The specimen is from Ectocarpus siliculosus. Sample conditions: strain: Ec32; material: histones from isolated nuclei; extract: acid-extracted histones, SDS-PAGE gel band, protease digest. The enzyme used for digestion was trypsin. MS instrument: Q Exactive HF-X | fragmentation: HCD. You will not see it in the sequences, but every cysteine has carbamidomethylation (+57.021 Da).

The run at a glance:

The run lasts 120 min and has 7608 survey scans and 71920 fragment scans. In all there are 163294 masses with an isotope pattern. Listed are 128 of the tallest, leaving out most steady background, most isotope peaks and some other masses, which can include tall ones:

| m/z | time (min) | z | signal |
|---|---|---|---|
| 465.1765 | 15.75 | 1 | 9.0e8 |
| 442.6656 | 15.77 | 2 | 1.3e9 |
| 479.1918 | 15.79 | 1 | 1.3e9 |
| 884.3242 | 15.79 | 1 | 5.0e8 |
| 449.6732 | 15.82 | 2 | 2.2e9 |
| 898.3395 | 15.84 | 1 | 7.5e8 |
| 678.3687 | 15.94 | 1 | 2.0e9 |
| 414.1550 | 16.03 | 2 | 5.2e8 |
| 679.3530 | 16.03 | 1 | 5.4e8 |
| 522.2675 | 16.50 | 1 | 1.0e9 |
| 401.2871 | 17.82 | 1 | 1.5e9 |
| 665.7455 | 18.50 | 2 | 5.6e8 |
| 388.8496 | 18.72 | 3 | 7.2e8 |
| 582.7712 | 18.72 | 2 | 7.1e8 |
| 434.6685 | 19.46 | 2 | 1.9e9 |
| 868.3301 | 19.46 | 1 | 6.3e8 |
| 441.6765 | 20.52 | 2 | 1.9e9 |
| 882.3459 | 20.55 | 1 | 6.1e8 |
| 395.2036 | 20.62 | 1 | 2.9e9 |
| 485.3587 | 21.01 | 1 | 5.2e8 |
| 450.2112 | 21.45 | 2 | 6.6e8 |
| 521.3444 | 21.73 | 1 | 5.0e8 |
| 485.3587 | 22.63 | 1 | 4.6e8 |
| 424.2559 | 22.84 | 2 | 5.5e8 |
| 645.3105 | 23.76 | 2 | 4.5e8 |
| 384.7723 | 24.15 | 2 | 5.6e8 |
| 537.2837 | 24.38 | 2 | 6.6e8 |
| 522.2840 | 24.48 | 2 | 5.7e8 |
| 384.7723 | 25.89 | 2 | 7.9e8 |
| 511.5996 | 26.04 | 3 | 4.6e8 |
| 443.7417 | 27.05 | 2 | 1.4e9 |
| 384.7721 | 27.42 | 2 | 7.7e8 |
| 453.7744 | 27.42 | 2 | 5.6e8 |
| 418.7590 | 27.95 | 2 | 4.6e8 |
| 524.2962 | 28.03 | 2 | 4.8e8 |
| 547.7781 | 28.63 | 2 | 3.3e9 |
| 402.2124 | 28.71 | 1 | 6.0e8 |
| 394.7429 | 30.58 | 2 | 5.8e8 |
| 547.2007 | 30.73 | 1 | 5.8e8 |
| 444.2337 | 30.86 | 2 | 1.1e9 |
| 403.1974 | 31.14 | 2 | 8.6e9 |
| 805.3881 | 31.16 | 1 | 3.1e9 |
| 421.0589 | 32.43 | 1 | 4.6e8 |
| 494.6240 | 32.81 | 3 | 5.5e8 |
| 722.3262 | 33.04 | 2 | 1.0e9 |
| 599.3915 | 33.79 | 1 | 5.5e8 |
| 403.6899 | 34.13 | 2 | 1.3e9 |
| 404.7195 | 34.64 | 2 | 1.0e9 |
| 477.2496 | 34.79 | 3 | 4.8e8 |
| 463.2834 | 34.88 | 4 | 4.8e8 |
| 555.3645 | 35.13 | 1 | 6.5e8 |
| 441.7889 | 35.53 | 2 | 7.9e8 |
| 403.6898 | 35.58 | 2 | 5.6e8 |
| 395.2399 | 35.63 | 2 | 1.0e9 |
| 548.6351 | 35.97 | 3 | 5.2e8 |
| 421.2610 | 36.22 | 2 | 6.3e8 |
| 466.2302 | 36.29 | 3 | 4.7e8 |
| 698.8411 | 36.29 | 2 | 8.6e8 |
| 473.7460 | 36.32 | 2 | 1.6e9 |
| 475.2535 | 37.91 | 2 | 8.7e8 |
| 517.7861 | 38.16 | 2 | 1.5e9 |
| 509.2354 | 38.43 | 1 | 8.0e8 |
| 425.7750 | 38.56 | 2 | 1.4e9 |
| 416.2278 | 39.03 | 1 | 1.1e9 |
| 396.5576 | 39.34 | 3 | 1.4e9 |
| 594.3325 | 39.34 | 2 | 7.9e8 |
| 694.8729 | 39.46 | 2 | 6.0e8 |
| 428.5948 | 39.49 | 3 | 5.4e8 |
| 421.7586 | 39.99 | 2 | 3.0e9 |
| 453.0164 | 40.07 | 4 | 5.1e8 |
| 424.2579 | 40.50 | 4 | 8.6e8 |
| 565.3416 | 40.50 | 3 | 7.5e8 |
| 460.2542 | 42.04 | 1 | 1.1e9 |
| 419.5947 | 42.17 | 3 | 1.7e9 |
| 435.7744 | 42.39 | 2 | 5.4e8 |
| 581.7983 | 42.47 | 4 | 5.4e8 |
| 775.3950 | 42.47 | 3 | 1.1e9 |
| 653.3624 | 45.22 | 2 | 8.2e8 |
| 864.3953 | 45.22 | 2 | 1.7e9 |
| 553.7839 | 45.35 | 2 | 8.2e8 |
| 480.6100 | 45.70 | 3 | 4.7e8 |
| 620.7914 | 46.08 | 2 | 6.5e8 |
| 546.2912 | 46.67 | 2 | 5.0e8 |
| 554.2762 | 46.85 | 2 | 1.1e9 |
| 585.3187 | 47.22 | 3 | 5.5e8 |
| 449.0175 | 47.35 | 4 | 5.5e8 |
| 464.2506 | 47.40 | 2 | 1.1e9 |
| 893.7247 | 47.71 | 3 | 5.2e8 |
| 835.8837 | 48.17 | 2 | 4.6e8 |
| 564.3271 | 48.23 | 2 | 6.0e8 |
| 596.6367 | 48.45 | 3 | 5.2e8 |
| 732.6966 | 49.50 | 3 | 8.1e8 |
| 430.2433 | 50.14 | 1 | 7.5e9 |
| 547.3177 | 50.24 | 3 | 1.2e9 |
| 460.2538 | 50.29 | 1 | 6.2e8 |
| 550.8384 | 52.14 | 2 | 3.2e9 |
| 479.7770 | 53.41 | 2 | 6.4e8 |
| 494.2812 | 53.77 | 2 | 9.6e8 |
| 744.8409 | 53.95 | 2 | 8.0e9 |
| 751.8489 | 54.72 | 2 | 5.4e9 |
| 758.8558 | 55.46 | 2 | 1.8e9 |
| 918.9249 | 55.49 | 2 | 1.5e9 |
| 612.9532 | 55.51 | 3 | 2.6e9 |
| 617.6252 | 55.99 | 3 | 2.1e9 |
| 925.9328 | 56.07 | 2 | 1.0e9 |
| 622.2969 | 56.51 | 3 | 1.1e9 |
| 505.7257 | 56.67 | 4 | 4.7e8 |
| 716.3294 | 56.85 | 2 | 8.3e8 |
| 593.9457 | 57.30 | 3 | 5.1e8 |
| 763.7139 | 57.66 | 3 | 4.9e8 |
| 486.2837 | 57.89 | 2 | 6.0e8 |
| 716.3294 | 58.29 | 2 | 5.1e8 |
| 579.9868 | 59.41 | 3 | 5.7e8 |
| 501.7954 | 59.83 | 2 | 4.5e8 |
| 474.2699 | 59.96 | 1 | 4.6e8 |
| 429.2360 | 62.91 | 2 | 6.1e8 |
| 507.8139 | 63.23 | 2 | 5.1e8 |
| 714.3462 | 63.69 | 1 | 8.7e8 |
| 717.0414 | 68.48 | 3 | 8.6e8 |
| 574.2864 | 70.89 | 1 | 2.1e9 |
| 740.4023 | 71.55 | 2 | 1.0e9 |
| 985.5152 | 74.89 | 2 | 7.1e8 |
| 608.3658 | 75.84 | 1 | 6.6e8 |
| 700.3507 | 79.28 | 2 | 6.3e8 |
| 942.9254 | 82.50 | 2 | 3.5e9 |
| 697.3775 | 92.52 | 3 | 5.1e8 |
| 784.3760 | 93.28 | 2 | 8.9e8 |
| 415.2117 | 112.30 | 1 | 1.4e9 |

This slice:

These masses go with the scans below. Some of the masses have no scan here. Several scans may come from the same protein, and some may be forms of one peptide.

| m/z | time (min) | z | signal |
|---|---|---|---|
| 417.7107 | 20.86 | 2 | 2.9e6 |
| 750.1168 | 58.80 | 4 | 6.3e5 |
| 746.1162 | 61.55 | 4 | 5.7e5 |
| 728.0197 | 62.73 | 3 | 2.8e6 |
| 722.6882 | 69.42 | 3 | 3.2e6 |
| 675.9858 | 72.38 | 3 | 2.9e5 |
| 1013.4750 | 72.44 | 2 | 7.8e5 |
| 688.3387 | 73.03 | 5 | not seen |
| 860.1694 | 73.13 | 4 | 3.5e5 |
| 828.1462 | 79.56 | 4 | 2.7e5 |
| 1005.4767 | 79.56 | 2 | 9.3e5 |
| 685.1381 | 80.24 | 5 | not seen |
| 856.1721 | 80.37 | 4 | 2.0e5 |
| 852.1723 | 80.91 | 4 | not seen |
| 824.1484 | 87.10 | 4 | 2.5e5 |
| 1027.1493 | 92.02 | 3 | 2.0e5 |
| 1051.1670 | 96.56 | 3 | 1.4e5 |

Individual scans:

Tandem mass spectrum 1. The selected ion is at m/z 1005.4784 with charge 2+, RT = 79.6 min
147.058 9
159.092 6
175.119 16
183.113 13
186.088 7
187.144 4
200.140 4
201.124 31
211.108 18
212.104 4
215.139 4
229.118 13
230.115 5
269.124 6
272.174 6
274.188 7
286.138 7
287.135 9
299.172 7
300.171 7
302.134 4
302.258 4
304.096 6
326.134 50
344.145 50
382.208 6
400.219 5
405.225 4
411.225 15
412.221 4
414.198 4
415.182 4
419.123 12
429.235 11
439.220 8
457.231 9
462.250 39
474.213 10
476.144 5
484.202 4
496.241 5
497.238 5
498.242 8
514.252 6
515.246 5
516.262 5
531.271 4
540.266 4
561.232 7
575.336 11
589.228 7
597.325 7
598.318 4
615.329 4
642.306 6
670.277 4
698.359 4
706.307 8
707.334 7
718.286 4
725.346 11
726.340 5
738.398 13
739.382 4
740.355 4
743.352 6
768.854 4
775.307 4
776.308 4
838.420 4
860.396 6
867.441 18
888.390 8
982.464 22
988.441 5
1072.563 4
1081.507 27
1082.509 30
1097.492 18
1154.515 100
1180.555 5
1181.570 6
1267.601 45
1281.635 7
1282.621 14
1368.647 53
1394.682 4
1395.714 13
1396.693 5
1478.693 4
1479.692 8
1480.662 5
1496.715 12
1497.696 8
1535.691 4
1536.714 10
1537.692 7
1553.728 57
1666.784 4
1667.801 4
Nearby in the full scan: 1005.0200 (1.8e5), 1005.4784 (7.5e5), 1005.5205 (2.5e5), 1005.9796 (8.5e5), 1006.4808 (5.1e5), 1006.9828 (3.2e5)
Peptide matches:
  EVDIGQTLGDDEYIGMVR | 0.99
Source protein: Geranylgeranyl diphosphate reductase, chloroplastic (GGR, D7FRX5)
What each peak is: 175.119 is y1+; 274.188 is y2+; 405.225 is y3+; 462.250 is y4+; 575.336 is y5+; 738.398 is y6+; 867.441 is y7+; 982.464 is y8+; 1097.492 is y9+; 1154.515 is y10+; 1267.601 is y11+; 1368.647 is y12+; 1496.715 is y13+; 1553.728 is y14+; 229.118 is b2+; 344.145 is b3+; 457.231 is b4+; 514.252 is b5+; 642.306 is b6+; 743.352 is b7+; 1478.693 is y13-H2O+; 1479.692 is y13-NH3+; 1536.714 is y14-NH3+; 768.854 is y14-NH3++; 211.108 is b2-H2O+; 326.134 is b3-H2O+; 439.220 is b4-H2O+; 496.241 is b5-H2O+; 725.346 is b7-H2O+; 726.340 is b7-NH3+; 838.420 is b8-H2O+; 201.124 is a2+; 429.235 is a4+; 186.088 is internal GQ; 187.144 is internal TL-CO; 212.104 is internal QT-H2O; 215.139 is internal TL; 230.115 is internal QT; 269.124 is internal GQT-H2O; 286.138 is internal DIG; 287.135 is internal GQT; 299.172 is internal IGQ; 400.219 is internal IGQT; 414.198 is internal DIGQ

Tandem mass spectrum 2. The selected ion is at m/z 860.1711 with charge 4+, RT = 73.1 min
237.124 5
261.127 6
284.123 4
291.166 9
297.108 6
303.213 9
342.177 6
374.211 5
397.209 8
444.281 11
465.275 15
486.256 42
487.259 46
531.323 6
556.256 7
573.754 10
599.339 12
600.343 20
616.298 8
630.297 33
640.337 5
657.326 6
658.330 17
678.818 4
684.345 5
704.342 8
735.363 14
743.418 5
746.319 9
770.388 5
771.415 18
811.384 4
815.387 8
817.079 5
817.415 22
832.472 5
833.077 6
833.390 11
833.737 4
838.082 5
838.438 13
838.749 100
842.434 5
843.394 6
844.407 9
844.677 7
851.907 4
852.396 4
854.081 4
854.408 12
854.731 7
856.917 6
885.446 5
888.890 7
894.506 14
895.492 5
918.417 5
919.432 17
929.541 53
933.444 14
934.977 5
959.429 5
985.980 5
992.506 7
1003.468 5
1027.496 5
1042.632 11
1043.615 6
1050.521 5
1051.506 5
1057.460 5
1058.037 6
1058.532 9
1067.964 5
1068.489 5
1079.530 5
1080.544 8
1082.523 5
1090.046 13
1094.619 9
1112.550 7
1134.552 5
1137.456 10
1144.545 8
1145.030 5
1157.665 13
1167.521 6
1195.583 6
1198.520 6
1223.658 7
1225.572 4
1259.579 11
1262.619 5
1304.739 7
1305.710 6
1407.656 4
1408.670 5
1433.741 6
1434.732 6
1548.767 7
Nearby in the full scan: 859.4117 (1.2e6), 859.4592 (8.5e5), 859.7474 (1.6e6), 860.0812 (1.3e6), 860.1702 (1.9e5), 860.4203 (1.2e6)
Peptide matches:
  KM[Oxidation]DNAKPCGGAIPLCM[Oxidation]IDEFDLPTSIIDRK | 0.99
Source protein: Geranylgeranyl diphosphate reductase, chloroplastic (GGR, D7FRX5)
What each peak is: 303.213 is y2+; 531.323 is y4+; 929.541 is y8+; 465.275 is y8++; 1042.632 is y9+; 1157.665 is y10+; 1304.739 is y11+; 1433.741 is y12+; 1548.767 is y13+; 1090.046 is y18++; 704.342 is b6+; 573.754 is b11++; 1259.579 is b12+; 630.297 is b12++; 678.818 is b13++; 735.363 is b14++; 815.387 is b15++; 888.890 is b16++; 1198.520 is b21++; 1058.037 is y18-CH4SO++; 640.337 is b6-CH4SO+; 1057.460 is b10-H2O+; 1195.583 is b12-CH4SO+; 556.256 is internal PCGGAI; 746.319 is internal PLCM[Oxidation]ID; 1058.532 is y18-CH4SO++ isotope; 1434.732 is y12+ isotope

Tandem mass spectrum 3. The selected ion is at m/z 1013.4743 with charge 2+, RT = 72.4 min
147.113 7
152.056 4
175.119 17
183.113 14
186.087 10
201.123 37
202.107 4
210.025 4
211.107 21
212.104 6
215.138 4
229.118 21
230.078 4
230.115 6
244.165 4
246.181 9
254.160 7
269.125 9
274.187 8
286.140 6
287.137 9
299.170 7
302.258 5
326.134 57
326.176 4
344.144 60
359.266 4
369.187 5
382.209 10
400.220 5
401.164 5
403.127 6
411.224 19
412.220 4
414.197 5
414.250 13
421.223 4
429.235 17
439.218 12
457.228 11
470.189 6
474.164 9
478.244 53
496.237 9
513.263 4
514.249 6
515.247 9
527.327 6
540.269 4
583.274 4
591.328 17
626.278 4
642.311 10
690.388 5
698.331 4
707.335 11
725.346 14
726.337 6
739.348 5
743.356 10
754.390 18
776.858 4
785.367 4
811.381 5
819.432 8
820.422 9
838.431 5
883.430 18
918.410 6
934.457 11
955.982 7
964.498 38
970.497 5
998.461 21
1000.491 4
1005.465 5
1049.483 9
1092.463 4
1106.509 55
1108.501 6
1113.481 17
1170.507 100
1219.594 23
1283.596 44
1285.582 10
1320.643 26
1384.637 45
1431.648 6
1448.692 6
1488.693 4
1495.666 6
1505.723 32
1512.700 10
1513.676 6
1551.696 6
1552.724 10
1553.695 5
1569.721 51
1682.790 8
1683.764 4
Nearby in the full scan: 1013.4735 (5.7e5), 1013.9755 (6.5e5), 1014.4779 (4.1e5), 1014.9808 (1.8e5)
Relative to scan 1, the neutral mass is about 15.99 Da heavier. Shared peaks include scan 1's b2+, b3+, b4+, b5+, b6+, b7+, y1+ and y2+. Moved by the same mass: scan 1's y3+ to 421.223, y4+ to 478.244, y5+ to 591.328, y6+ to 754.390, y7+ to 883.430.
Peptide matches:
  EVDIGQTLGDDEYIGM[Oxidation]VR | 0.99
Source protein: Geranylgeranyl diphosphate reductase, chloroplastic (GGR, D7FRX5)
What each peak is: 175.119 is y1+; 274.187 is y2+; 421.223 is y3+; 478.244 is y4+; 591.328 is y5+; 754.390 is y6+; 883.430 is y7+; 998.461 is y8+; 1113.481 is y9+; 1170.507 is y10+; 1283.596 is y11+; 1384.637 is y12+; 1512.700 is y13+; 1569.721 is y14+; 785.367 is y14++; 1682.790 is y15+; 229.118 is b2+; 344.144 is b3+; 457.228 is b4+; 514.249 is b5+; 642.311 is b6+; 743.356 is b7+; 527.327 is y5-CH4SO+; 690.388 is y6-CH4SO+; 819.432 is y7-CH4SO+; 934.457 is y8-CH4SO+; 1049.483 is y9-CH4SO+; 1106.509 is y10-CH4SO+; 1219.594 is y11-CH4SO+; 1320.643 is y12-CH4SO+; 1448.692 is y13-CH4SO+; 1495.666 is y13-NH3+; 1505.723 is y14-CH4SO+; 1551.696 is y14-H2O+; 776.858 is y14-NH3++; 211.107 is b2-H2O+; 326.134 is b3-H2O+; 439.218 is b4-H2O+; 496.237 is b5-H2O+; 725.346 is b7-H2O+; 726.337 is b7-NH3+; 838.431 is b8-H2O+; 201.123 is a2+; 429.235 is a4+; 186.087 is internal GQ; 212.104 is internal QT-H2O; 215.138 is internal TL; 230.115 is internal QT; 269.125 is internal GQT-H2O; 286.140 is internal DIG; 287.137 is internal GQT; 299.170 is internal IGQ; 400.220 is internal IGQT; 401.164 is internal LGDD; 414.197 is internal DIGQ

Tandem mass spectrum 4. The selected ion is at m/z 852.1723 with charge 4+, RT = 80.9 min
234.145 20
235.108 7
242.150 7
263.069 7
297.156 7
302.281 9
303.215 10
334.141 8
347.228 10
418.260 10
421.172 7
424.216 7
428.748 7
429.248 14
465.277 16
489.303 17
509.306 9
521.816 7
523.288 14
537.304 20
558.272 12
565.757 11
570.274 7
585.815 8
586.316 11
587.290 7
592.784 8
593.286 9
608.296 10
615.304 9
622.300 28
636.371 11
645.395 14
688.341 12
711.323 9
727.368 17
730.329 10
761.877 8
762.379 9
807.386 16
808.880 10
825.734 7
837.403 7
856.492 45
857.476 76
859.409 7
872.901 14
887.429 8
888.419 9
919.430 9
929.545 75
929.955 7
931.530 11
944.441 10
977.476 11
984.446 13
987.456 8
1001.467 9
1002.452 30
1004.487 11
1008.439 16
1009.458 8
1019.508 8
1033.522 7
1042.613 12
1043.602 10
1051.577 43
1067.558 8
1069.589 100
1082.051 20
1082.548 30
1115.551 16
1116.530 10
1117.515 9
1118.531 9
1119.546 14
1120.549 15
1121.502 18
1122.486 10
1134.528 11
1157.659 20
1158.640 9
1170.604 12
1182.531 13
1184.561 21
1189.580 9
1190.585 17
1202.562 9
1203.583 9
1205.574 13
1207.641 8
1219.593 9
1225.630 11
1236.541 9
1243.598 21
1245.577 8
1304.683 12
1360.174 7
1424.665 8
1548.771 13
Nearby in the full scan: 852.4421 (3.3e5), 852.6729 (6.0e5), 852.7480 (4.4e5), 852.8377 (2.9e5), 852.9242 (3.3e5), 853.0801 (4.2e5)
Relative to scan 2, the neutral mass is about 32.00 Da lighter. Shared peaks include that scan's y2+, y8+, y8++, y9+, y10+ and y13+. Moved by the same mass, divided by the ion's charge: scan 2's b16++ to 872.901, b21++ to 1182.531.
Peptide matches:
  KMDNAKPCGGAIPLCMIDEFDLPTSIIDRK | 0.90
Source protein: Geranylgeranyl diphosphate reductase, chloroplastic (GGR, D7FRX5)
What each peak is: 303.215 is y2+; 929.545 is y8+; 465.277 is y8++; 1042.613 is y9+; 521.816 is y9++; 1157.659 is y10+; 1548.771 is y13+; 1033.522 is y17++; 1082.051 is y18++; 688.341 is b6+; 1002.452 is b9+; 565.757 is b11++; 1243.598 is b12+; 622.300 is b12++; 727.368 is b14++; 807.386 is b15++; 872.901 is b16++; 1182.531 is b21++; 984.446 is b9-H2O+; 242.150 is internal GAI; 615.304 is internal PLCMI; 730.329 is internal PLCMID; 1082.548 is y18++ isotope

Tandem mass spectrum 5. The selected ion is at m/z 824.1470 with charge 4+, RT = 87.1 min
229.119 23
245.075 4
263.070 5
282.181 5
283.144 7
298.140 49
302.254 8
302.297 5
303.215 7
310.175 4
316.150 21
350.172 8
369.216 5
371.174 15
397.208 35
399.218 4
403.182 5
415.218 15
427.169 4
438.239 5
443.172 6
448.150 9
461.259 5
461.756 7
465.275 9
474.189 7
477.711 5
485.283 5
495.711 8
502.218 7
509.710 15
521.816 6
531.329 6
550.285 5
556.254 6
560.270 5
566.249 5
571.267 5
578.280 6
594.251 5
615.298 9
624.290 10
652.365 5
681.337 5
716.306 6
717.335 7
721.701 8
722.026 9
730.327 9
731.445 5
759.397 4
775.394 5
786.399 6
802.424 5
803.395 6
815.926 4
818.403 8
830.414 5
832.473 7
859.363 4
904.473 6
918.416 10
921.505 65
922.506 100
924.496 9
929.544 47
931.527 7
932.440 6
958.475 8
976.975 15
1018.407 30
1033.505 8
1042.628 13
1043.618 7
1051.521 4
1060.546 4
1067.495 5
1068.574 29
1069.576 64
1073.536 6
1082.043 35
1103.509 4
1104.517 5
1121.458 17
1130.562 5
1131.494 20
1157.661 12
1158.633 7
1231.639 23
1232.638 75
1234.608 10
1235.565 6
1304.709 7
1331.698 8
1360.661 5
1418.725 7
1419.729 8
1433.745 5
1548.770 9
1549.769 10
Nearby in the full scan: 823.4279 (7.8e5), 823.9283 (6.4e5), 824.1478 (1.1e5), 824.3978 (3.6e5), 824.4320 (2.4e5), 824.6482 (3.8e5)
Relative to scan 2, this peptide measures about 144.10 Da lighter. Recurring here: scan 2's y2+, y4+, y8+, y8++, y9+, y10+, y12+ and y13+.
Peptide matches:
  M[Oxidation]DNAKPCGGAIPLCMIDEFDLPTSIIDRK | 0.99
Source protein: Geranylgeranyl diphosphate reductase, chloroplastic (GGR, D7FRX5)
What each peak is: 303.215 is y2+; 531.329 is y4+; 731.445 is y6+; 929.544 is y8+; 465.275 is y8++; 1042.628 is y9+; 521.816 is y9++; 1157.661 is y10+; 1304.709 is y11+; 1433.745 is y12+; 1548.770 is y13+; 976.975 is y16++; 1033.505 is y17++; 1082.043 is y18++; 721.701 is y18+++; 759.397 is y19+++; 263.070 is b2+; 448.150 is b4+; 474.189 is b9++; 1018.407 is b10+; 509.710 is b10++; 1131.494 is b11+; 566.249 is b11++; 1073.536 is y18-NH3++; 1067.495 is b11-CH4SO+; 282.181 is internal AIP; 371.174 is internal PLC; 443.172 is internal PCGGA; 502.218 is internal PLCM; 556.254 is internal PCGGAI; 615.298 is internal PLCMI; 730.327 is internal PLCMID; 1549.769 is y13+ isotope

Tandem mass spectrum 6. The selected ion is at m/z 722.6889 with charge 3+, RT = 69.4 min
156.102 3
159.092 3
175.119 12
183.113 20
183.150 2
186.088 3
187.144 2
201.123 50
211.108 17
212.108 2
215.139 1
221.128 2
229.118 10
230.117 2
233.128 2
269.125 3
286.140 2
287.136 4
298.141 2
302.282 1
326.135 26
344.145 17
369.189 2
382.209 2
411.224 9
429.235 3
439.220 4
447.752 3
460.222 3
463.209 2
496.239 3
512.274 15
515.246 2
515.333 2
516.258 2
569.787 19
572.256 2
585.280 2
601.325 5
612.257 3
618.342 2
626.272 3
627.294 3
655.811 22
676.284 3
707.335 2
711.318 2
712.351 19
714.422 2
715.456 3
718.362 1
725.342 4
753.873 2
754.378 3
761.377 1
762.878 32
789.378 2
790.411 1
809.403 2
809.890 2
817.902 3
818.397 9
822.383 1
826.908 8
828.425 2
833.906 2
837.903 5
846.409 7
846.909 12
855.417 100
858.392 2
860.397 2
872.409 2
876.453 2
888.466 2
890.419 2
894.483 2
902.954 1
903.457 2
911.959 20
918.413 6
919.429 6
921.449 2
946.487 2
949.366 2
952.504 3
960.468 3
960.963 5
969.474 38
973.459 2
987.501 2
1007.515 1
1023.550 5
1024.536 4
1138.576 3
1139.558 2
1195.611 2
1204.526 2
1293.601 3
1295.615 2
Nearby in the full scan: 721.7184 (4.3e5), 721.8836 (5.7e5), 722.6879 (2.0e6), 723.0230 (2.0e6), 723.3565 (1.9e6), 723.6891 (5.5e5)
Relative to scan 1, the neutral mass is about 156.10 Da heavier. The peaks in common include scan 1's b2+, b3+ and y1+. Shifted by that mass: scan 1's y8+ to 1138.576 (y9+ here).
Peptide matches:
  EVDIGQTLGDDEYIGMVRR | 0.99
Source protein: Geranylgeranyl diphosphate reductase, chloroplastic (GGR, D7FRX5)
What each peak is: 175.119 is y1+; 447.752 is y7++; 512.274 is y8++; 1138.576 is y9+; 569.787 is y9++; 655.811 is y11++; 712.351 is y12++; 762.878 is y13++; 826.908 is y14++; 855.417 is y15++; 911.959 is y16++; 969.474 is y17++; 229.118 is b2+; 344.145 is b3+; 601.325 is y5-NH3+; 1293.601 is y11-NH3+; 753.873 is y13-H2O++; 817.902 is y14-H2O++; 818.397 is y14-NH3++; 846.409 is y15-H2O++; 846.909 is y15-NH3++; 902.954 is y16-H2O++; 960.468 is y17-H2O++; 960.963 is y17-NH3++; 211.108 is b2-H2O+; 326.135 is b3-H2O+; 439.220 is b4-H2O+; 496.239 is b5-H2O+; 725.342 is b7-H2O+; 201.123 is a2+; 186.088 is internal GQ; 187.144 is internal TL-CO; 215.139 is internal TL; 269.125 is internal GQT-H2O; 286.140 is internal DIG; 287.136 is internal GQT; 754.378 is y13-H2O++ isotope; 903.457 is y16-H2O++ isotope

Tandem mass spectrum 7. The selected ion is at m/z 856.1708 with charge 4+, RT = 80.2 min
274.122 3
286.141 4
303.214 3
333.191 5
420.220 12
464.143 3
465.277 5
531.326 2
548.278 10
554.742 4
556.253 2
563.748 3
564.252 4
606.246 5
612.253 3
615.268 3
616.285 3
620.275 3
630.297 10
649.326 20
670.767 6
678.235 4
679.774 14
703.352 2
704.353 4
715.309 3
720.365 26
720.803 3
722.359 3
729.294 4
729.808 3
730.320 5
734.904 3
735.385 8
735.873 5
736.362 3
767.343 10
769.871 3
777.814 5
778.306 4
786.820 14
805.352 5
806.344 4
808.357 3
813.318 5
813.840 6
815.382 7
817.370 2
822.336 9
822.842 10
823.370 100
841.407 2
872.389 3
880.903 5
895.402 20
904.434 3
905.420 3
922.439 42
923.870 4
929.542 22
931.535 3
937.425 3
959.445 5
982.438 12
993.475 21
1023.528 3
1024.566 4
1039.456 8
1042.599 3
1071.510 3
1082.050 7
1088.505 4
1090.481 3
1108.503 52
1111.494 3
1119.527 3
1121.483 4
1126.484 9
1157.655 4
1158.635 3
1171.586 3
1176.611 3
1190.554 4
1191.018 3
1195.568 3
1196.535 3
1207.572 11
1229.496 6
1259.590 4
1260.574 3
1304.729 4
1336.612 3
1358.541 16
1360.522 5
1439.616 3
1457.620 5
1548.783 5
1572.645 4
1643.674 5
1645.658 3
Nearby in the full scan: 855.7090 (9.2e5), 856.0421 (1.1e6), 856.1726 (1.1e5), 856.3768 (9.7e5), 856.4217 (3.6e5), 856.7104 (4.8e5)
Relative to scan 2, this peptide measures about 16.00 Da lighter. Recurring here: scan 2's b15++, y2+, y4+, y8+, y8++, y10+, y11+ and y13+. Moved by the same mass, divided by the ion's charge: that scan's b16++ to 880.903, y18++ to 1082.050.
Peptide matches:
  KM[Oxidation]DNAKPCGGAIPLCMIDEFDLPTSIIDRK | 0.90
Source protein: Geranylgeranyl diphosphate reductase, chloroplastic (GGR, D7FRX5)
What each peak is: 303.214 is y2+; 531.326 is y4+; 929.542 is y8+; 465.277 is y8++; 1157.655 is y10+; 1304.729 is y11+; 1548.783 is y13+; 1082.050 is y18++; 1259.590 is b12+; 630.297 is b12++; 815.382 is b15++; 880.903 is b16++; 872.389 is b16-NH3++

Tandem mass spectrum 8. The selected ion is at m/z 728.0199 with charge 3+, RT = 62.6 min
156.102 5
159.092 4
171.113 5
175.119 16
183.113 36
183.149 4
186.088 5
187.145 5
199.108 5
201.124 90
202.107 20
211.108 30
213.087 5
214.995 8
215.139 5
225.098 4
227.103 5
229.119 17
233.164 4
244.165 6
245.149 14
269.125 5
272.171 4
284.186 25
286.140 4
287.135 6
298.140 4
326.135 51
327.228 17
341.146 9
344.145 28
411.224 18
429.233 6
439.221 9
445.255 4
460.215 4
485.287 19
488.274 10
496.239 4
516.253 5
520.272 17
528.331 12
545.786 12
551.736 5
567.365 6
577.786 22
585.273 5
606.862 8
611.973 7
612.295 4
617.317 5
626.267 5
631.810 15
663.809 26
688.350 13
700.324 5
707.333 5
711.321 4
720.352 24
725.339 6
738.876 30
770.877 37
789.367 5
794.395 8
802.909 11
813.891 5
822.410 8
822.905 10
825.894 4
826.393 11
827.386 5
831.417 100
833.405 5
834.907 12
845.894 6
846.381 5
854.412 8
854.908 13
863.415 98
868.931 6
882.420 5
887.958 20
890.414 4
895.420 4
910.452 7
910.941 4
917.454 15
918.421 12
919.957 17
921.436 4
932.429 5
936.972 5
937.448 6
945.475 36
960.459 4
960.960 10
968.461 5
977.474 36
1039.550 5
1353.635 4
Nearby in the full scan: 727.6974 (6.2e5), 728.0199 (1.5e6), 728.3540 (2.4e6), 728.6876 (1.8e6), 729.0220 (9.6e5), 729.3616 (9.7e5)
Relative to scan 6, the neutral mass is about 15.99 Da heavier. Shared peaks include that scan's b2+, b3+ and y1+. Moved by the same mass, divided by the ion's charge: that scan's y8++ to 520.272, y9++ to 577.786, y11++ to 663.809, y12++ to 720.352, y13++ to 770.877.
Peptide matches:
  EVDIGQTLGDDEYIGM[Oxidation]VRR | 0.99
Source protein: Geranylgeranyl diphosphate reductase, chloroplastic (GGR, D7FRX5)
What each peak is: 175.119 is y1+; 520.272 is y8++; 577.786 is y9++; 663.809 is y11++; 720.352 is y12++; 770.877 is y13++; 834.907 is y14++; 863.415 is y15++; 919.957 is y16++; 977.474 is y17++; 229.119 is b2+; 344.145 is b3+; 617.317 is y5-NH3+; 488.274 is y8-CH4SO++; 545.786 is y9-CH4SO++; 631.810 is y11-CH4SO++; 688.350 is y12-CH4SO++; 738.876 is y13-CH4SO++; 802.909 is y14-CH4SO++; 825.894 is y14-H2O++; 826.393 is y14-NH3++; 831.417 is y15-CH4SO++; 854.412 is y15-H2O++; 854.908 is y15-NH3++; 887.958 is y16-CH4SO++; 945.475 is y17-CH4SO++; 968.461 is y17-H2O++; 211.108 is b2-H2O+; 326.135 is b3-H2O+; 439.221 is b4-H2O+; 496.239 is b5-H2O+; 201.124 is a2+; 171.113 is internal IG; 186.088 is internal GQ; 187.145 is internal TL-CO; 215.139 is internal TL; 269.125 is internal GQT-H2O; 286.140 is internal DIG; 287.135 is internal GQT

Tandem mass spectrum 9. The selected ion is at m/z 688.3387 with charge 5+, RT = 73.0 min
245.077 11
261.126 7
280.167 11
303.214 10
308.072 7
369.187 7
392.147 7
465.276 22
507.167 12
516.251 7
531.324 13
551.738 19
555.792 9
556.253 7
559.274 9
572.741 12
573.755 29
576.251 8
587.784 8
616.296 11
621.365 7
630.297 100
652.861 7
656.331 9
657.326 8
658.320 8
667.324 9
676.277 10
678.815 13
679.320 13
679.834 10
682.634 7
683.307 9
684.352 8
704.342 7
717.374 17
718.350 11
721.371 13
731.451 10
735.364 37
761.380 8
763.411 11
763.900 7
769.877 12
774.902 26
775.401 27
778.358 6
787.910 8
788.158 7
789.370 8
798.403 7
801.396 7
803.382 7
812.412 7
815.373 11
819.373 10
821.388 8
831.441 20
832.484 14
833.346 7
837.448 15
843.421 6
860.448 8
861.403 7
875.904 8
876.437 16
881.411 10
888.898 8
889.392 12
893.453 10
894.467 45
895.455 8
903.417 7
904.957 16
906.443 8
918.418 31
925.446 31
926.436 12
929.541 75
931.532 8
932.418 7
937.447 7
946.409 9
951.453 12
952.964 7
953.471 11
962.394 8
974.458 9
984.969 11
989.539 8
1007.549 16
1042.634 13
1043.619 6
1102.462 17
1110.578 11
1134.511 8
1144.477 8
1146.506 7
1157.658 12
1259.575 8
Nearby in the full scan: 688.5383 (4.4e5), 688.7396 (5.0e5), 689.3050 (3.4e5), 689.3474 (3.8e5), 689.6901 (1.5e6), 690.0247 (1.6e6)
The same neutral mass as scan 2, in a different charge state and at about the same time. Shared peaks include scan 2's b15++, b16++, y2+, y4+, y8+, y8++, y9+ and y10+.
Peptide matches:
  KM[Oxidation]DNAKPCGGAIPLCM[Oxidation]IDEFDLPTSIIDRK | 0.99
Source protein: Geranylgeranyl diphosphate reductase, chloroplastic (GGR, D7FRX5)
What each peak is: 303.214 is y2+; 531.324 is y4+; 731.451 is y6+; 832.484 is y7+; 929.541 is y8+; 465.276 is y8++; 1042.634 is y9+; 1157.658 is y10+; 652.861 is y11++; 717.374 is y12++; 774.902 is y13++; 831.441 is y14++; 904.957 is y15++; 984.969 is y16++; 576.251 is b5+; 704.342 is b6+; 801.396 is b7+; 1146.506 is b11+; 573.755 is b11++; 1259.575 is b12+; 630.297 is b12++; 678.815 is b13++; 735.364 is b14++; 815.373 is b15++; 888.898 is b16++; 392.147 is internal DEF; 556.253 is internal PCGGAI; 679.320 is b13++ isotope; 775.401 is y13++ isotope; 889.392 is b16++ isotope

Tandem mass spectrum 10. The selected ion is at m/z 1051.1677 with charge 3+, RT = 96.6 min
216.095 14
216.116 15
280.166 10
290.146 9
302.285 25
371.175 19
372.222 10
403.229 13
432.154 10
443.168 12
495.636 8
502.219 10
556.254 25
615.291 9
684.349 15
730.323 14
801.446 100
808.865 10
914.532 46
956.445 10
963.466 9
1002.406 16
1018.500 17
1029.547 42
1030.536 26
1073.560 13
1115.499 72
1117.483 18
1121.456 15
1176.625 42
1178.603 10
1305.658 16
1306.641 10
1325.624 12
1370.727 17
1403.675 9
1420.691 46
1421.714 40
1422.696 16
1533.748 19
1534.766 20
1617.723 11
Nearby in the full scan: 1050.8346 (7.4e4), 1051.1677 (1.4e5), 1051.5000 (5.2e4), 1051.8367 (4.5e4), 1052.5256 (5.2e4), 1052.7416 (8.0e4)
Peptide matches:
  MDNAKPCGGAIPLCMIDEFDLPTSIIDR as its M+2 isotope | 0.90
Source protein: Geranylgeranyl diphosphate reductase, chloroplastic (GGR, D7FRX5)
What each peak is: 290.146 is y2+; 403.229 is y3+; 801.446 is y7+; 914.532 is y8+; 1029.547 is y9+; 1176.625 is y10+; 1305.658 is y11+; 1420.691 is y12+; 432.154 is b4+; 1002.406 is b10+; 1115.499 is b11+; 1325.624 is b13+; 808.865 is b15++; 1403.675 is y12-NH3+; 371.175 is internal PLC; 443.168 is internal PCGGA; 556.254 is internal PCGGAI; 730.323 is internal PLCMID

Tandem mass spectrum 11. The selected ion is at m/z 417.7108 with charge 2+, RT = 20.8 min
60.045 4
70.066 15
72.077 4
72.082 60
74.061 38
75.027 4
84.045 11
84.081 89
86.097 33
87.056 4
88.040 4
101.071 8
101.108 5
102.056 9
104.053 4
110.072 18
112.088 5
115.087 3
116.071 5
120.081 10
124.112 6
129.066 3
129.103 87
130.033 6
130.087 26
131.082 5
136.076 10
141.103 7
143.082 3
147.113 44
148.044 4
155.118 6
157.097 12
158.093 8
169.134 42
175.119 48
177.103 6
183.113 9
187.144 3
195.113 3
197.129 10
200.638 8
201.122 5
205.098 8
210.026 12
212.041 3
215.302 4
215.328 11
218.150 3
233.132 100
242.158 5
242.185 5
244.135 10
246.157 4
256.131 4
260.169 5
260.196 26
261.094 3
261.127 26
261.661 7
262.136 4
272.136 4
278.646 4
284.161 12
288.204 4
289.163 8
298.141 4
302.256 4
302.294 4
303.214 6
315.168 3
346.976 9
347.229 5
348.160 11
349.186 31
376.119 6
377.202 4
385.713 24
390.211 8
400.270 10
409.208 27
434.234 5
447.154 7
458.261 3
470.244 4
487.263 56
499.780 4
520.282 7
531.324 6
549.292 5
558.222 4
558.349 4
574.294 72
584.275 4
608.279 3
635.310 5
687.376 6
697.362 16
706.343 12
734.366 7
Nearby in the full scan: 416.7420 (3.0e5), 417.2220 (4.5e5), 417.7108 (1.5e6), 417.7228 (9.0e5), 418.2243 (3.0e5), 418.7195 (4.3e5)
Peptide matches:
  M[Oxidation]ISPTNR | 0.99
Source protein: Geranylgeranyl diphosphate reductase, chloroplastic (GGR, D7FRX5)
What each peak is: 175.119 is y1+; 289.163 is y2+; 390.211 is y3+; 487.263 is y4+; 244.135 is y4++; 574.294 is y5+; 687.376 is y6+; 261.127 is b2+; 348.160 is b3+; 158.093 is y1-NH3+; 272.136 is y2-NH3+; 278.646 is y5-H2O++; 197.129 is b2-CH4SO+; 284.161 is b3-CH4SO+; 233.132 is a2+; 385.713 is prec-CH4SO++; 60.045 is S immonium; 70.066 is P immonium; 74.061 is T immonium; 86.097 is L/I immonium; 87.056 is N immonium; 104.053 is M immonium; 112.088 is R-NH3 immonium
Looks chimeric with: KADMELK, 2+, precursor 417.72. Ions: 147.113 is y1+; 260.196 is y2+; 315.168 is b3+; 520.282 is y4+; 635.310 is y5+; 706.343 is y6+

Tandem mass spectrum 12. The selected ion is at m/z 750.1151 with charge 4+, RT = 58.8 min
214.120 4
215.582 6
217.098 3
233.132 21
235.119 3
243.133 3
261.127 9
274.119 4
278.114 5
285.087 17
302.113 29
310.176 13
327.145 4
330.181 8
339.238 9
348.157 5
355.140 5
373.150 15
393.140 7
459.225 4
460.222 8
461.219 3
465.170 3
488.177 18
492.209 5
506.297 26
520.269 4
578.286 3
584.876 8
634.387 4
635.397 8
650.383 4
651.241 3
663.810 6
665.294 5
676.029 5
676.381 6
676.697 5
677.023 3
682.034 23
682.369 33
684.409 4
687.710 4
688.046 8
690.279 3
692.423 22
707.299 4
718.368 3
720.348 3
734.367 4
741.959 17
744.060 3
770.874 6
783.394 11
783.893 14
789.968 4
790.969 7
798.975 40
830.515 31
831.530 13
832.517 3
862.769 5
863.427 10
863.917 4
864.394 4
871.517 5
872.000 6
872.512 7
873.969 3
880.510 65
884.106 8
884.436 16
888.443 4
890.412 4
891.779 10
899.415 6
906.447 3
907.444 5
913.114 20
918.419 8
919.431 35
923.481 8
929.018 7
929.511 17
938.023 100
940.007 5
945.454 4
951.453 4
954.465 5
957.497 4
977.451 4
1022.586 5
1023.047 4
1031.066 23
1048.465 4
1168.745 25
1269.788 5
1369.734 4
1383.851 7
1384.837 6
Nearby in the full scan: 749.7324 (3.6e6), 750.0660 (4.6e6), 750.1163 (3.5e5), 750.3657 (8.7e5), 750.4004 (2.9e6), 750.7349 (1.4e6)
Against scan 8, the neutral mass is about 815.39 Da heavier. Recurring here: that scan's y8++, y11++, y12++, y13++ and y15++.
Peptide matches:
  M[Oxidation]ISPTNREVDIGQTLGDDEYIGM[Oxidation]VRR | 0.90
Source protein: Geranylgeranyl diphosphate reductase, chloroplastic (GGR, D7FRX5)
What each peak is: 520.269 is y8++; 663.810 is y11++; 720.348 is y12++; 770.874 is y13++; 863.427 is y15++; 884.106 is y23+++; 913.114 is y24+++; 261.127 is b2+; 348.157 is b3+; 945.454 is b8+; 233.132 is a2+; 884.436 is y23+++ isotope

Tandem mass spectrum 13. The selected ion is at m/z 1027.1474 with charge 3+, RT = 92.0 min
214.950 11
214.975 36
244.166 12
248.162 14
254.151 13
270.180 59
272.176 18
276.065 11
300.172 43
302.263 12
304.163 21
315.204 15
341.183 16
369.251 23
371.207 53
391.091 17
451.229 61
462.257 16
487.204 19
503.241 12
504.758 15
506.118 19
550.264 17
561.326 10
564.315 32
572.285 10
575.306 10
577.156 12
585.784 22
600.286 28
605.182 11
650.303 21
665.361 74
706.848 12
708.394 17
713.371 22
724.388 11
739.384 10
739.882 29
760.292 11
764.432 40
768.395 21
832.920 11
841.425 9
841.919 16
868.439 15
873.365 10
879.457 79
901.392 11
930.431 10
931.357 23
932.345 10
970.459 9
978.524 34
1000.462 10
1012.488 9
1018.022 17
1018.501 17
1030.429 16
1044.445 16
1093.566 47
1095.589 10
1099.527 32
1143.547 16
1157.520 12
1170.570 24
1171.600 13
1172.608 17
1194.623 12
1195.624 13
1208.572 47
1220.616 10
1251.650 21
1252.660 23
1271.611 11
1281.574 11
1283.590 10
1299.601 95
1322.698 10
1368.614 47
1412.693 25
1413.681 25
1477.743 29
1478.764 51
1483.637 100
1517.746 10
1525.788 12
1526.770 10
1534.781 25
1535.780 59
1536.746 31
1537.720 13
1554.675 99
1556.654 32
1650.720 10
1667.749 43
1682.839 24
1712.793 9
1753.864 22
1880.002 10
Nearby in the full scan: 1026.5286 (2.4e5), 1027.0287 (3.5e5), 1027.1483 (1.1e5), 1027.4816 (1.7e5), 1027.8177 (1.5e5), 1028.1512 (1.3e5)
Peptide matches:
  VAVVGGGPSGSCAAEILADCDDVDVTLFER | 0.99
Source protein: Geranylgeranyl diphosphate reductase, chloroplastic (GGR, D7FRX5)
What each peak is: 304.163 is y2+; 451.229 is y3+; 564.315 is y4+; 665.361 is y5+; 764.432 is y6+; 879.457 is y7+; 978.524 is y8+; 1093.566 is y9+; 1208.572 is y10+; 1368.614 is y11+; 1483.637 is y12+; 1554.675 is y13+; 1667.749 is y14+; 270.180 is b3+; 369.251 is b4+; 724.388 is b9+; 868.439 is b11+; 1099.527 is b13+; 1170.570 is b14+; 1299.601 is b15+; 1412.693 is b16+; 1525.788 is b17+; 1650.720 is y14-NH3+; 1281.574 is b15-H2O+; 1271.611 is a15+; 276.065 is internal DC; 391.091 is internal DCD; 506.118 is internal DCDD

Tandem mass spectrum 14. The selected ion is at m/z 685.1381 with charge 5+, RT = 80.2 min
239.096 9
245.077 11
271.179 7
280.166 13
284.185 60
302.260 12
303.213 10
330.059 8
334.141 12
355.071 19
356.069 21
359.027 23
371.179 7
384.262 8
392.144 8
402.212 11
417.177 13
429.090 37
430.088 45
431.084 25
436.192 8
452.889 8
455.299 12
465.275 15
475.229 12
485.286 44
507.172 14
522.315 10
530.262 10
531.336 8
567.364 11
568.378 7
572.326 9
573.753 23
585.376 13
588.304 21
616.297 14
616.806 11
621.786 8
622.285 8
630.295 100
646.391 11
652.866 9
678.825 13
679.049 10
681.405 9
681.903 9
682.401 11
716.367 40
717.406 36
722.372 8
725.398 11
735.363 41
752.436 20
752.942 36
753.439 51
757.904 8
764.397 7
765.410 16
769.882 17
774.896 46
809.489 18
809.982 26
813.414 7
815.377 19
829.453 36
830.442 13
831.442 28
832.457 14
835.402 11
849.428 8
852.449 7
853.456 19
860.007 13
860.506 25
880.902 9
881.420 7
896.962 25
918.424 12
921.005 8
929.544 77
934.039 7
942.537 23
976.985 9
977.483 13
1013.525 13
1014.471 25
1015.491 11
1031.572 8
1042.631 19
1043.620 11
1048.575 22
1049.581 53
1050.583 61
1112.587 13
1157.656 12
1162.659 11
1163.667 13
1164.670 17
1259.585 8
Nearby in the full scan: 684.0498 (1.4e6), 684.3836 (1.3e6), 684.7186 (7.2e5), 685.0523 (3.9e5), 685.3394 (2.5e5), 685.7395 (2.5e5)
The same neutral mass as scan 7, at another charge and at about the same time. The peaks in common include scan 7's b12+, b12++, b15++, b16++, y2+, y8+, y8++ and y10+.
Peptide matches:
  KM[Oxidation]DNAKPCGGAIPLCMIDEFDLPTSIIDRK | 0.90
Source protein: Geranylgeranyl diphosphate reductase, chloroplastic (GGR, D7FRX5)
What each peak is: 303.213 is y2+; 929.544 is y8+; 465.275 is y8++; 1042.631 is y9+; 1157.656 is y10+; 652.866 is y11++; 774.896 is y13++; 831.442 is y14++; 896.962 is y15++; 976.985 is y16++; 573.753 is b11++; 1259.585 is b12+; 630.295 is b12++; 678.825 is b13++; 452.889 is b13+++; 735.363 is b14++; 815.377 is b15++; 880.902 is b16++; 621.786 is b12-NH3++; 392.144 is internal DEF; 507.172 is internal DEFD; 622.285 is b12-NH3++ isotope; 977.483 is y16++ isotope

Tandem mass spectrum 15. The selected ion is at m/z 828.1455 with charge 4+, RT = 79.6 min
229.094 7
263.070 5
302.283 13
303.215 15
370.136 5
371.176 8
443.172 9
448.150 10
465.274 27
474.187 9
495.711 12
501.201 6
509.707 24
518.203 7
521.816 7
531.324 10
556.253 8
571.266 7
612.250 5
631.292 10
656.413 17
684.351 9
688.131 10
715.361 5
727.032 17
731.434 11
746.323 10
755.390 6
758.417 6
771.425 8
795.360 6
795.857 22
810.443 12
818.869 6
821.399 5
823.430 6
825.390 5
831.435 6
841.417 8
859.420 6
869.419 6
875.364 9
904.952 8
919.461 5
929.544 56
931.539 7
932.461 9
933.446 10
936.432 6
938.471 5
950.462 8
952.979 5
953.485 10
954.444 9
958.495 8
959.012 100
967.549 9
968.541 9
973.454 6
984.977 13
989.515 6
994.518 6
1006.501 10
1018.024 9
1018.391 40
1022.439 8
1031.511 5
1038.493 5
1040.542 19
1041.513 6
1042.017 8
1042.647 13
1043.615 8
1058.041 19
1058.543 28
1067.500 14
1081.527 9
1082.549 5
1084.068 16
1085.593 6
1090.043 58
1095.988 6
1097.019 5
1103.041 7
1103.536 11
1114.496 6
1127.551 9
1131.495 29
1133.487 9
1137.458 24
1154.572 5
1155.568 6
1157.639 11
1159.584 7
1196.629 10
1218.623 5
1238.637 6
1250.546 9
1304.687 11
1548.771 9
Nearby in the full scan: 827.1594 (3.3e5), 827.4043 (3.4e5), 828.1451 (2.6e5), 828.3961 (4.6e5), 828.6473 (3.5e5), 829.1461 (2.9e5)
Relative to scan 5, this peptide measures about 15.99 Da heavier. Recurring here: scan 5's y2+, y4+, y6+, y8+, y8++, y9++, y10+ and y13+. Shifted by that mass, divided by the ion's charge: scan 5's y16++ to 984.977, y17++ to 1041.513, y18++ to 1090.043, y18+++ to 727.032.
Peptide matches:
  M[Oxidation]DNAKPCGGAIPLCM[Oxidation]IDEFDLPTSIIDRK | 0.99
Source protein: Geranylgeranyl diphosphate reductase, chloroplastic (GGR, D7FRX5)
What each peak is: 303.215 is y2+; 531.324 is y4+; 731.434 is y6+; 929.544 is y8+; 465.274 is y8++; 521.816 is y9++; 1157.639 is y10+; 1548.771 is y13+; 831.435 is y14++; 904.952 is y15++; 984.977 is y16++; 1041.513 is y17++; 1090.043 is y18++; 727.032 is y18+++; 263.070 is b2+; 448.150 is b4+; 474.187 is b9++; 1018.391 is b10+; 509.707 is b10++; 1131.495 is b11+; 952.979 is y16-CH4SO++; 1058.041 is y18-CH4SO++; 1081.527 is y18-NH3++; 501.201 is b10-NH3++; 1067.500 is b11-CH4SO+; 371.176 is internal PLC; 443.172 is internal PCGGA; 556.253 is internal PCGGAI; 631.292 is internal PLCM[Oxidation]I; 746.323 is internal PLCM[Oxidation]ID; 953.485 is y16-CH4SO++ isotope; 1042.017 is y17++ isotope; 1058.543 is y18-CH4SO++ isotope

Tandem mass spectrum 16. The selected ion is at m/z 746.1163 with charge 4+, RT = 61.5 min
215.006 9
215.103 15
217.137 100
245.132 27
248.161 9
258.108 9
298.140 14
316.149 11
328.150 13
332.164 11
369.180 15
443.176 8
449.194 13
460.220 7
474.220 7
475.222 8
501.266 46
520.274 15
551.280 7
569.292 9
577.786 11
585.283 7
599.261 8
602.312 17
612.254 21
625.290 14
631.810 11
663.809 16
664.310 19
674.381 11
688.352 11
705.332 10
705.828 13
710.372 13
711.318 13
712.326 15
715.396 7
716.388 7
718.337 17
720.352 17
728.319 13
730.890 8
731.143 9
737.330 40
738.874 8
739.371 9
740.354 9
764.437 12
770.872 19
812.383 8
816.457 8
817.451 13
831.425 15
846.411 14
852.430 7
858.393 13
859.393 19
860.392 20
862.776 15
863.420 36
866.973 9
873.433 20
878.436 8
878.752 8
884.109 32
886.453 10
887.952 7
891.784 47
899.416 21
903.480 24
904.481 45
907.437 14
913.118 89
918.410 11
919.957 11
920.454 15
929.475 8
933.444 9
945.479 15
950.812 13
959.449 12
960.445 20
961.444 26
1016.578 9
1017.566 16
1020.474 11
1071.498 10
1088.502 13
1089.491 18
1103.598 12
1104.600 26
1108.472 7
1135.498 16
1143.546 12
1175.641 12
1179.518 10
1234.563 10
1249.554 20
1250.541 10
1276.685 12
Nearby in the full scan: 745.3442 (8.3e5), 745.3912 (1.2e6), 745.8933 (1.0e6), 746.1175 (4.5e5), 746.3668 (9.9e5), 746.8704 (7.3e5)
Against scan 12, the neutral mass is about 16.00 Da lighter. The peaks in common include that scan's y8++, y11++, y12++, y13++, y15++, y23+++ and y24+++. Shifted by that mass: that scan's b2+ to 245.132, b3+ to 332.164.
Peptide matches:
  MISPTNREVDIGQTLGDDEYIGM[Oxidation]VRR | 0.90
Source protein: Geranylgeranyl diphosphate reductase, chloroplastic (GGR, D7FRX5)
What each peak is: 520.274 is y8++; 577.786 is y9++; 663.809 is y11++; 720.352 is y12++; 770.872 is y13++; 863.420 is y15++; 919.957 is y16++; 884.109 is y23+++; 913.118 is y24+++; 950.812 is y25+++; 245.132 is b2+; 332.164 is b3+; 1143.546 is b10+; 631.810 is y11-CH4SO++; 688.352 is y12-CH4SO++; 738.874 is y13-CH4SO++; 217.137 is a2+; 664.310 is y11++ isotope; 739.371 is y13-CH4SO++ isotope; 920.454 is y16++ isotope
Looks chimeric with: DVTASLSTLTPEQK, 2+, precursor 745.39. Ions: 215.103 is b2+; 316.149 is b3+; 474.220 is b5+; 501.266 is y4+; 602.312 is y5+; 715.396 is y6+; 903.480 is y8+; 1103.598 is y10+

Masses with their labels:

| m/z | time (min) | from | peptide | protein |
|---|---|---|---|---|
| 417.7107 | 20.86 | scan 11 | M[Oxidation]ISPTNR | GGR |
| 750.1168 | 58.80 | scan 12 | M[Oxidation]ISPTNREVDIGQTLGDDEYIGM[Oxidation]VRR | GGR |
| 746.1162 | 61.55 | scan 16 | MISPTNREVDIGQTLGDDEYIGM[Oxidation]VRR | GGR |
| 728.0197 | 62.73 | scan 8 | EVDIGQTLGDDEYIGM[Oxidation]VRR | GGR |
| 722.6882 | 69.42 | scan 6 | EVDIGQTLGDDEYIGMVRR | GGR |
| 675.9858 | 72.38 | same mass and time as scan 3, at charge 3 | EVDIGQTLGDDEYIGM[Oxidation]VR | GGR |
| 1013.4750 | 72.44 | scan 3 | EVDIGQTLGDDEYIGM[Oxidation]VR | GGR |
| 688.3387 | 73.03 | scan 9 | KM[Oxidation]DNAKPCGGAIPLCM[Oxidation]IDEFDLPTSIIDRK | GGR |
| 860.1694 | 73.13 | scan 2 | KM[Oxidation]DNAKPCGGAIPLCM[Oxidation]IDEFDLPTSIIDRK | GGR |
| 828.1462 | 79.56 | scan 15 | M[Oxidation]DNAKPCGGAIPLCM[Oxidation]IDEFDLPTSIIDRK | GGR |
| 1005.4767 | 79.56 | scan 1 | EVDIGQTLGDDEYIGMVR | GGR |
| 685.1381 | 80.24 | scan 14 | KM[Oxidation]DNAKPCGGAIPLCMIDEFDLPTSIIDRK | GGR |
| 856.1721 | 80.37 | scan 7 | KM[Oxidation]DNAKPCGGAIPLCMIDEFDLPTSIIDRK | GGR |
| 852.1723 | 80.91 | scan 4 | KMDNAKPCGGAIPLCMIDEFDLPTSIIDRK | GGR |
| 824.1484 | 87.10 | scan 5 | M[Oxidation]DNAKPCGGAIPLCMIDEFDLPTSIIDRK | GGR |
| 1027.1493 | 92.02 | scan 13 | VAVVGGGPSGSCAAEILADCDDVDVTLFER | GGR |
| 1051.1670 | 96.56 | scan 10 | MDNAKPCGGAIPLCMIDEFDLPTSIIDR as its M+2 isotope | GGR |

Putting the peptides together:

- Scans 1, 2, 3, 4, 5, 6, 7, 8, 9, 10, 11, 12, 13, 14, 15 and 16: 8 peptides of Geranylgeranyl diphosphate reductase, chloroplastic (GGR, D7FRX5). These scans cover residues 55-114 and 120-145 of its 474 residues.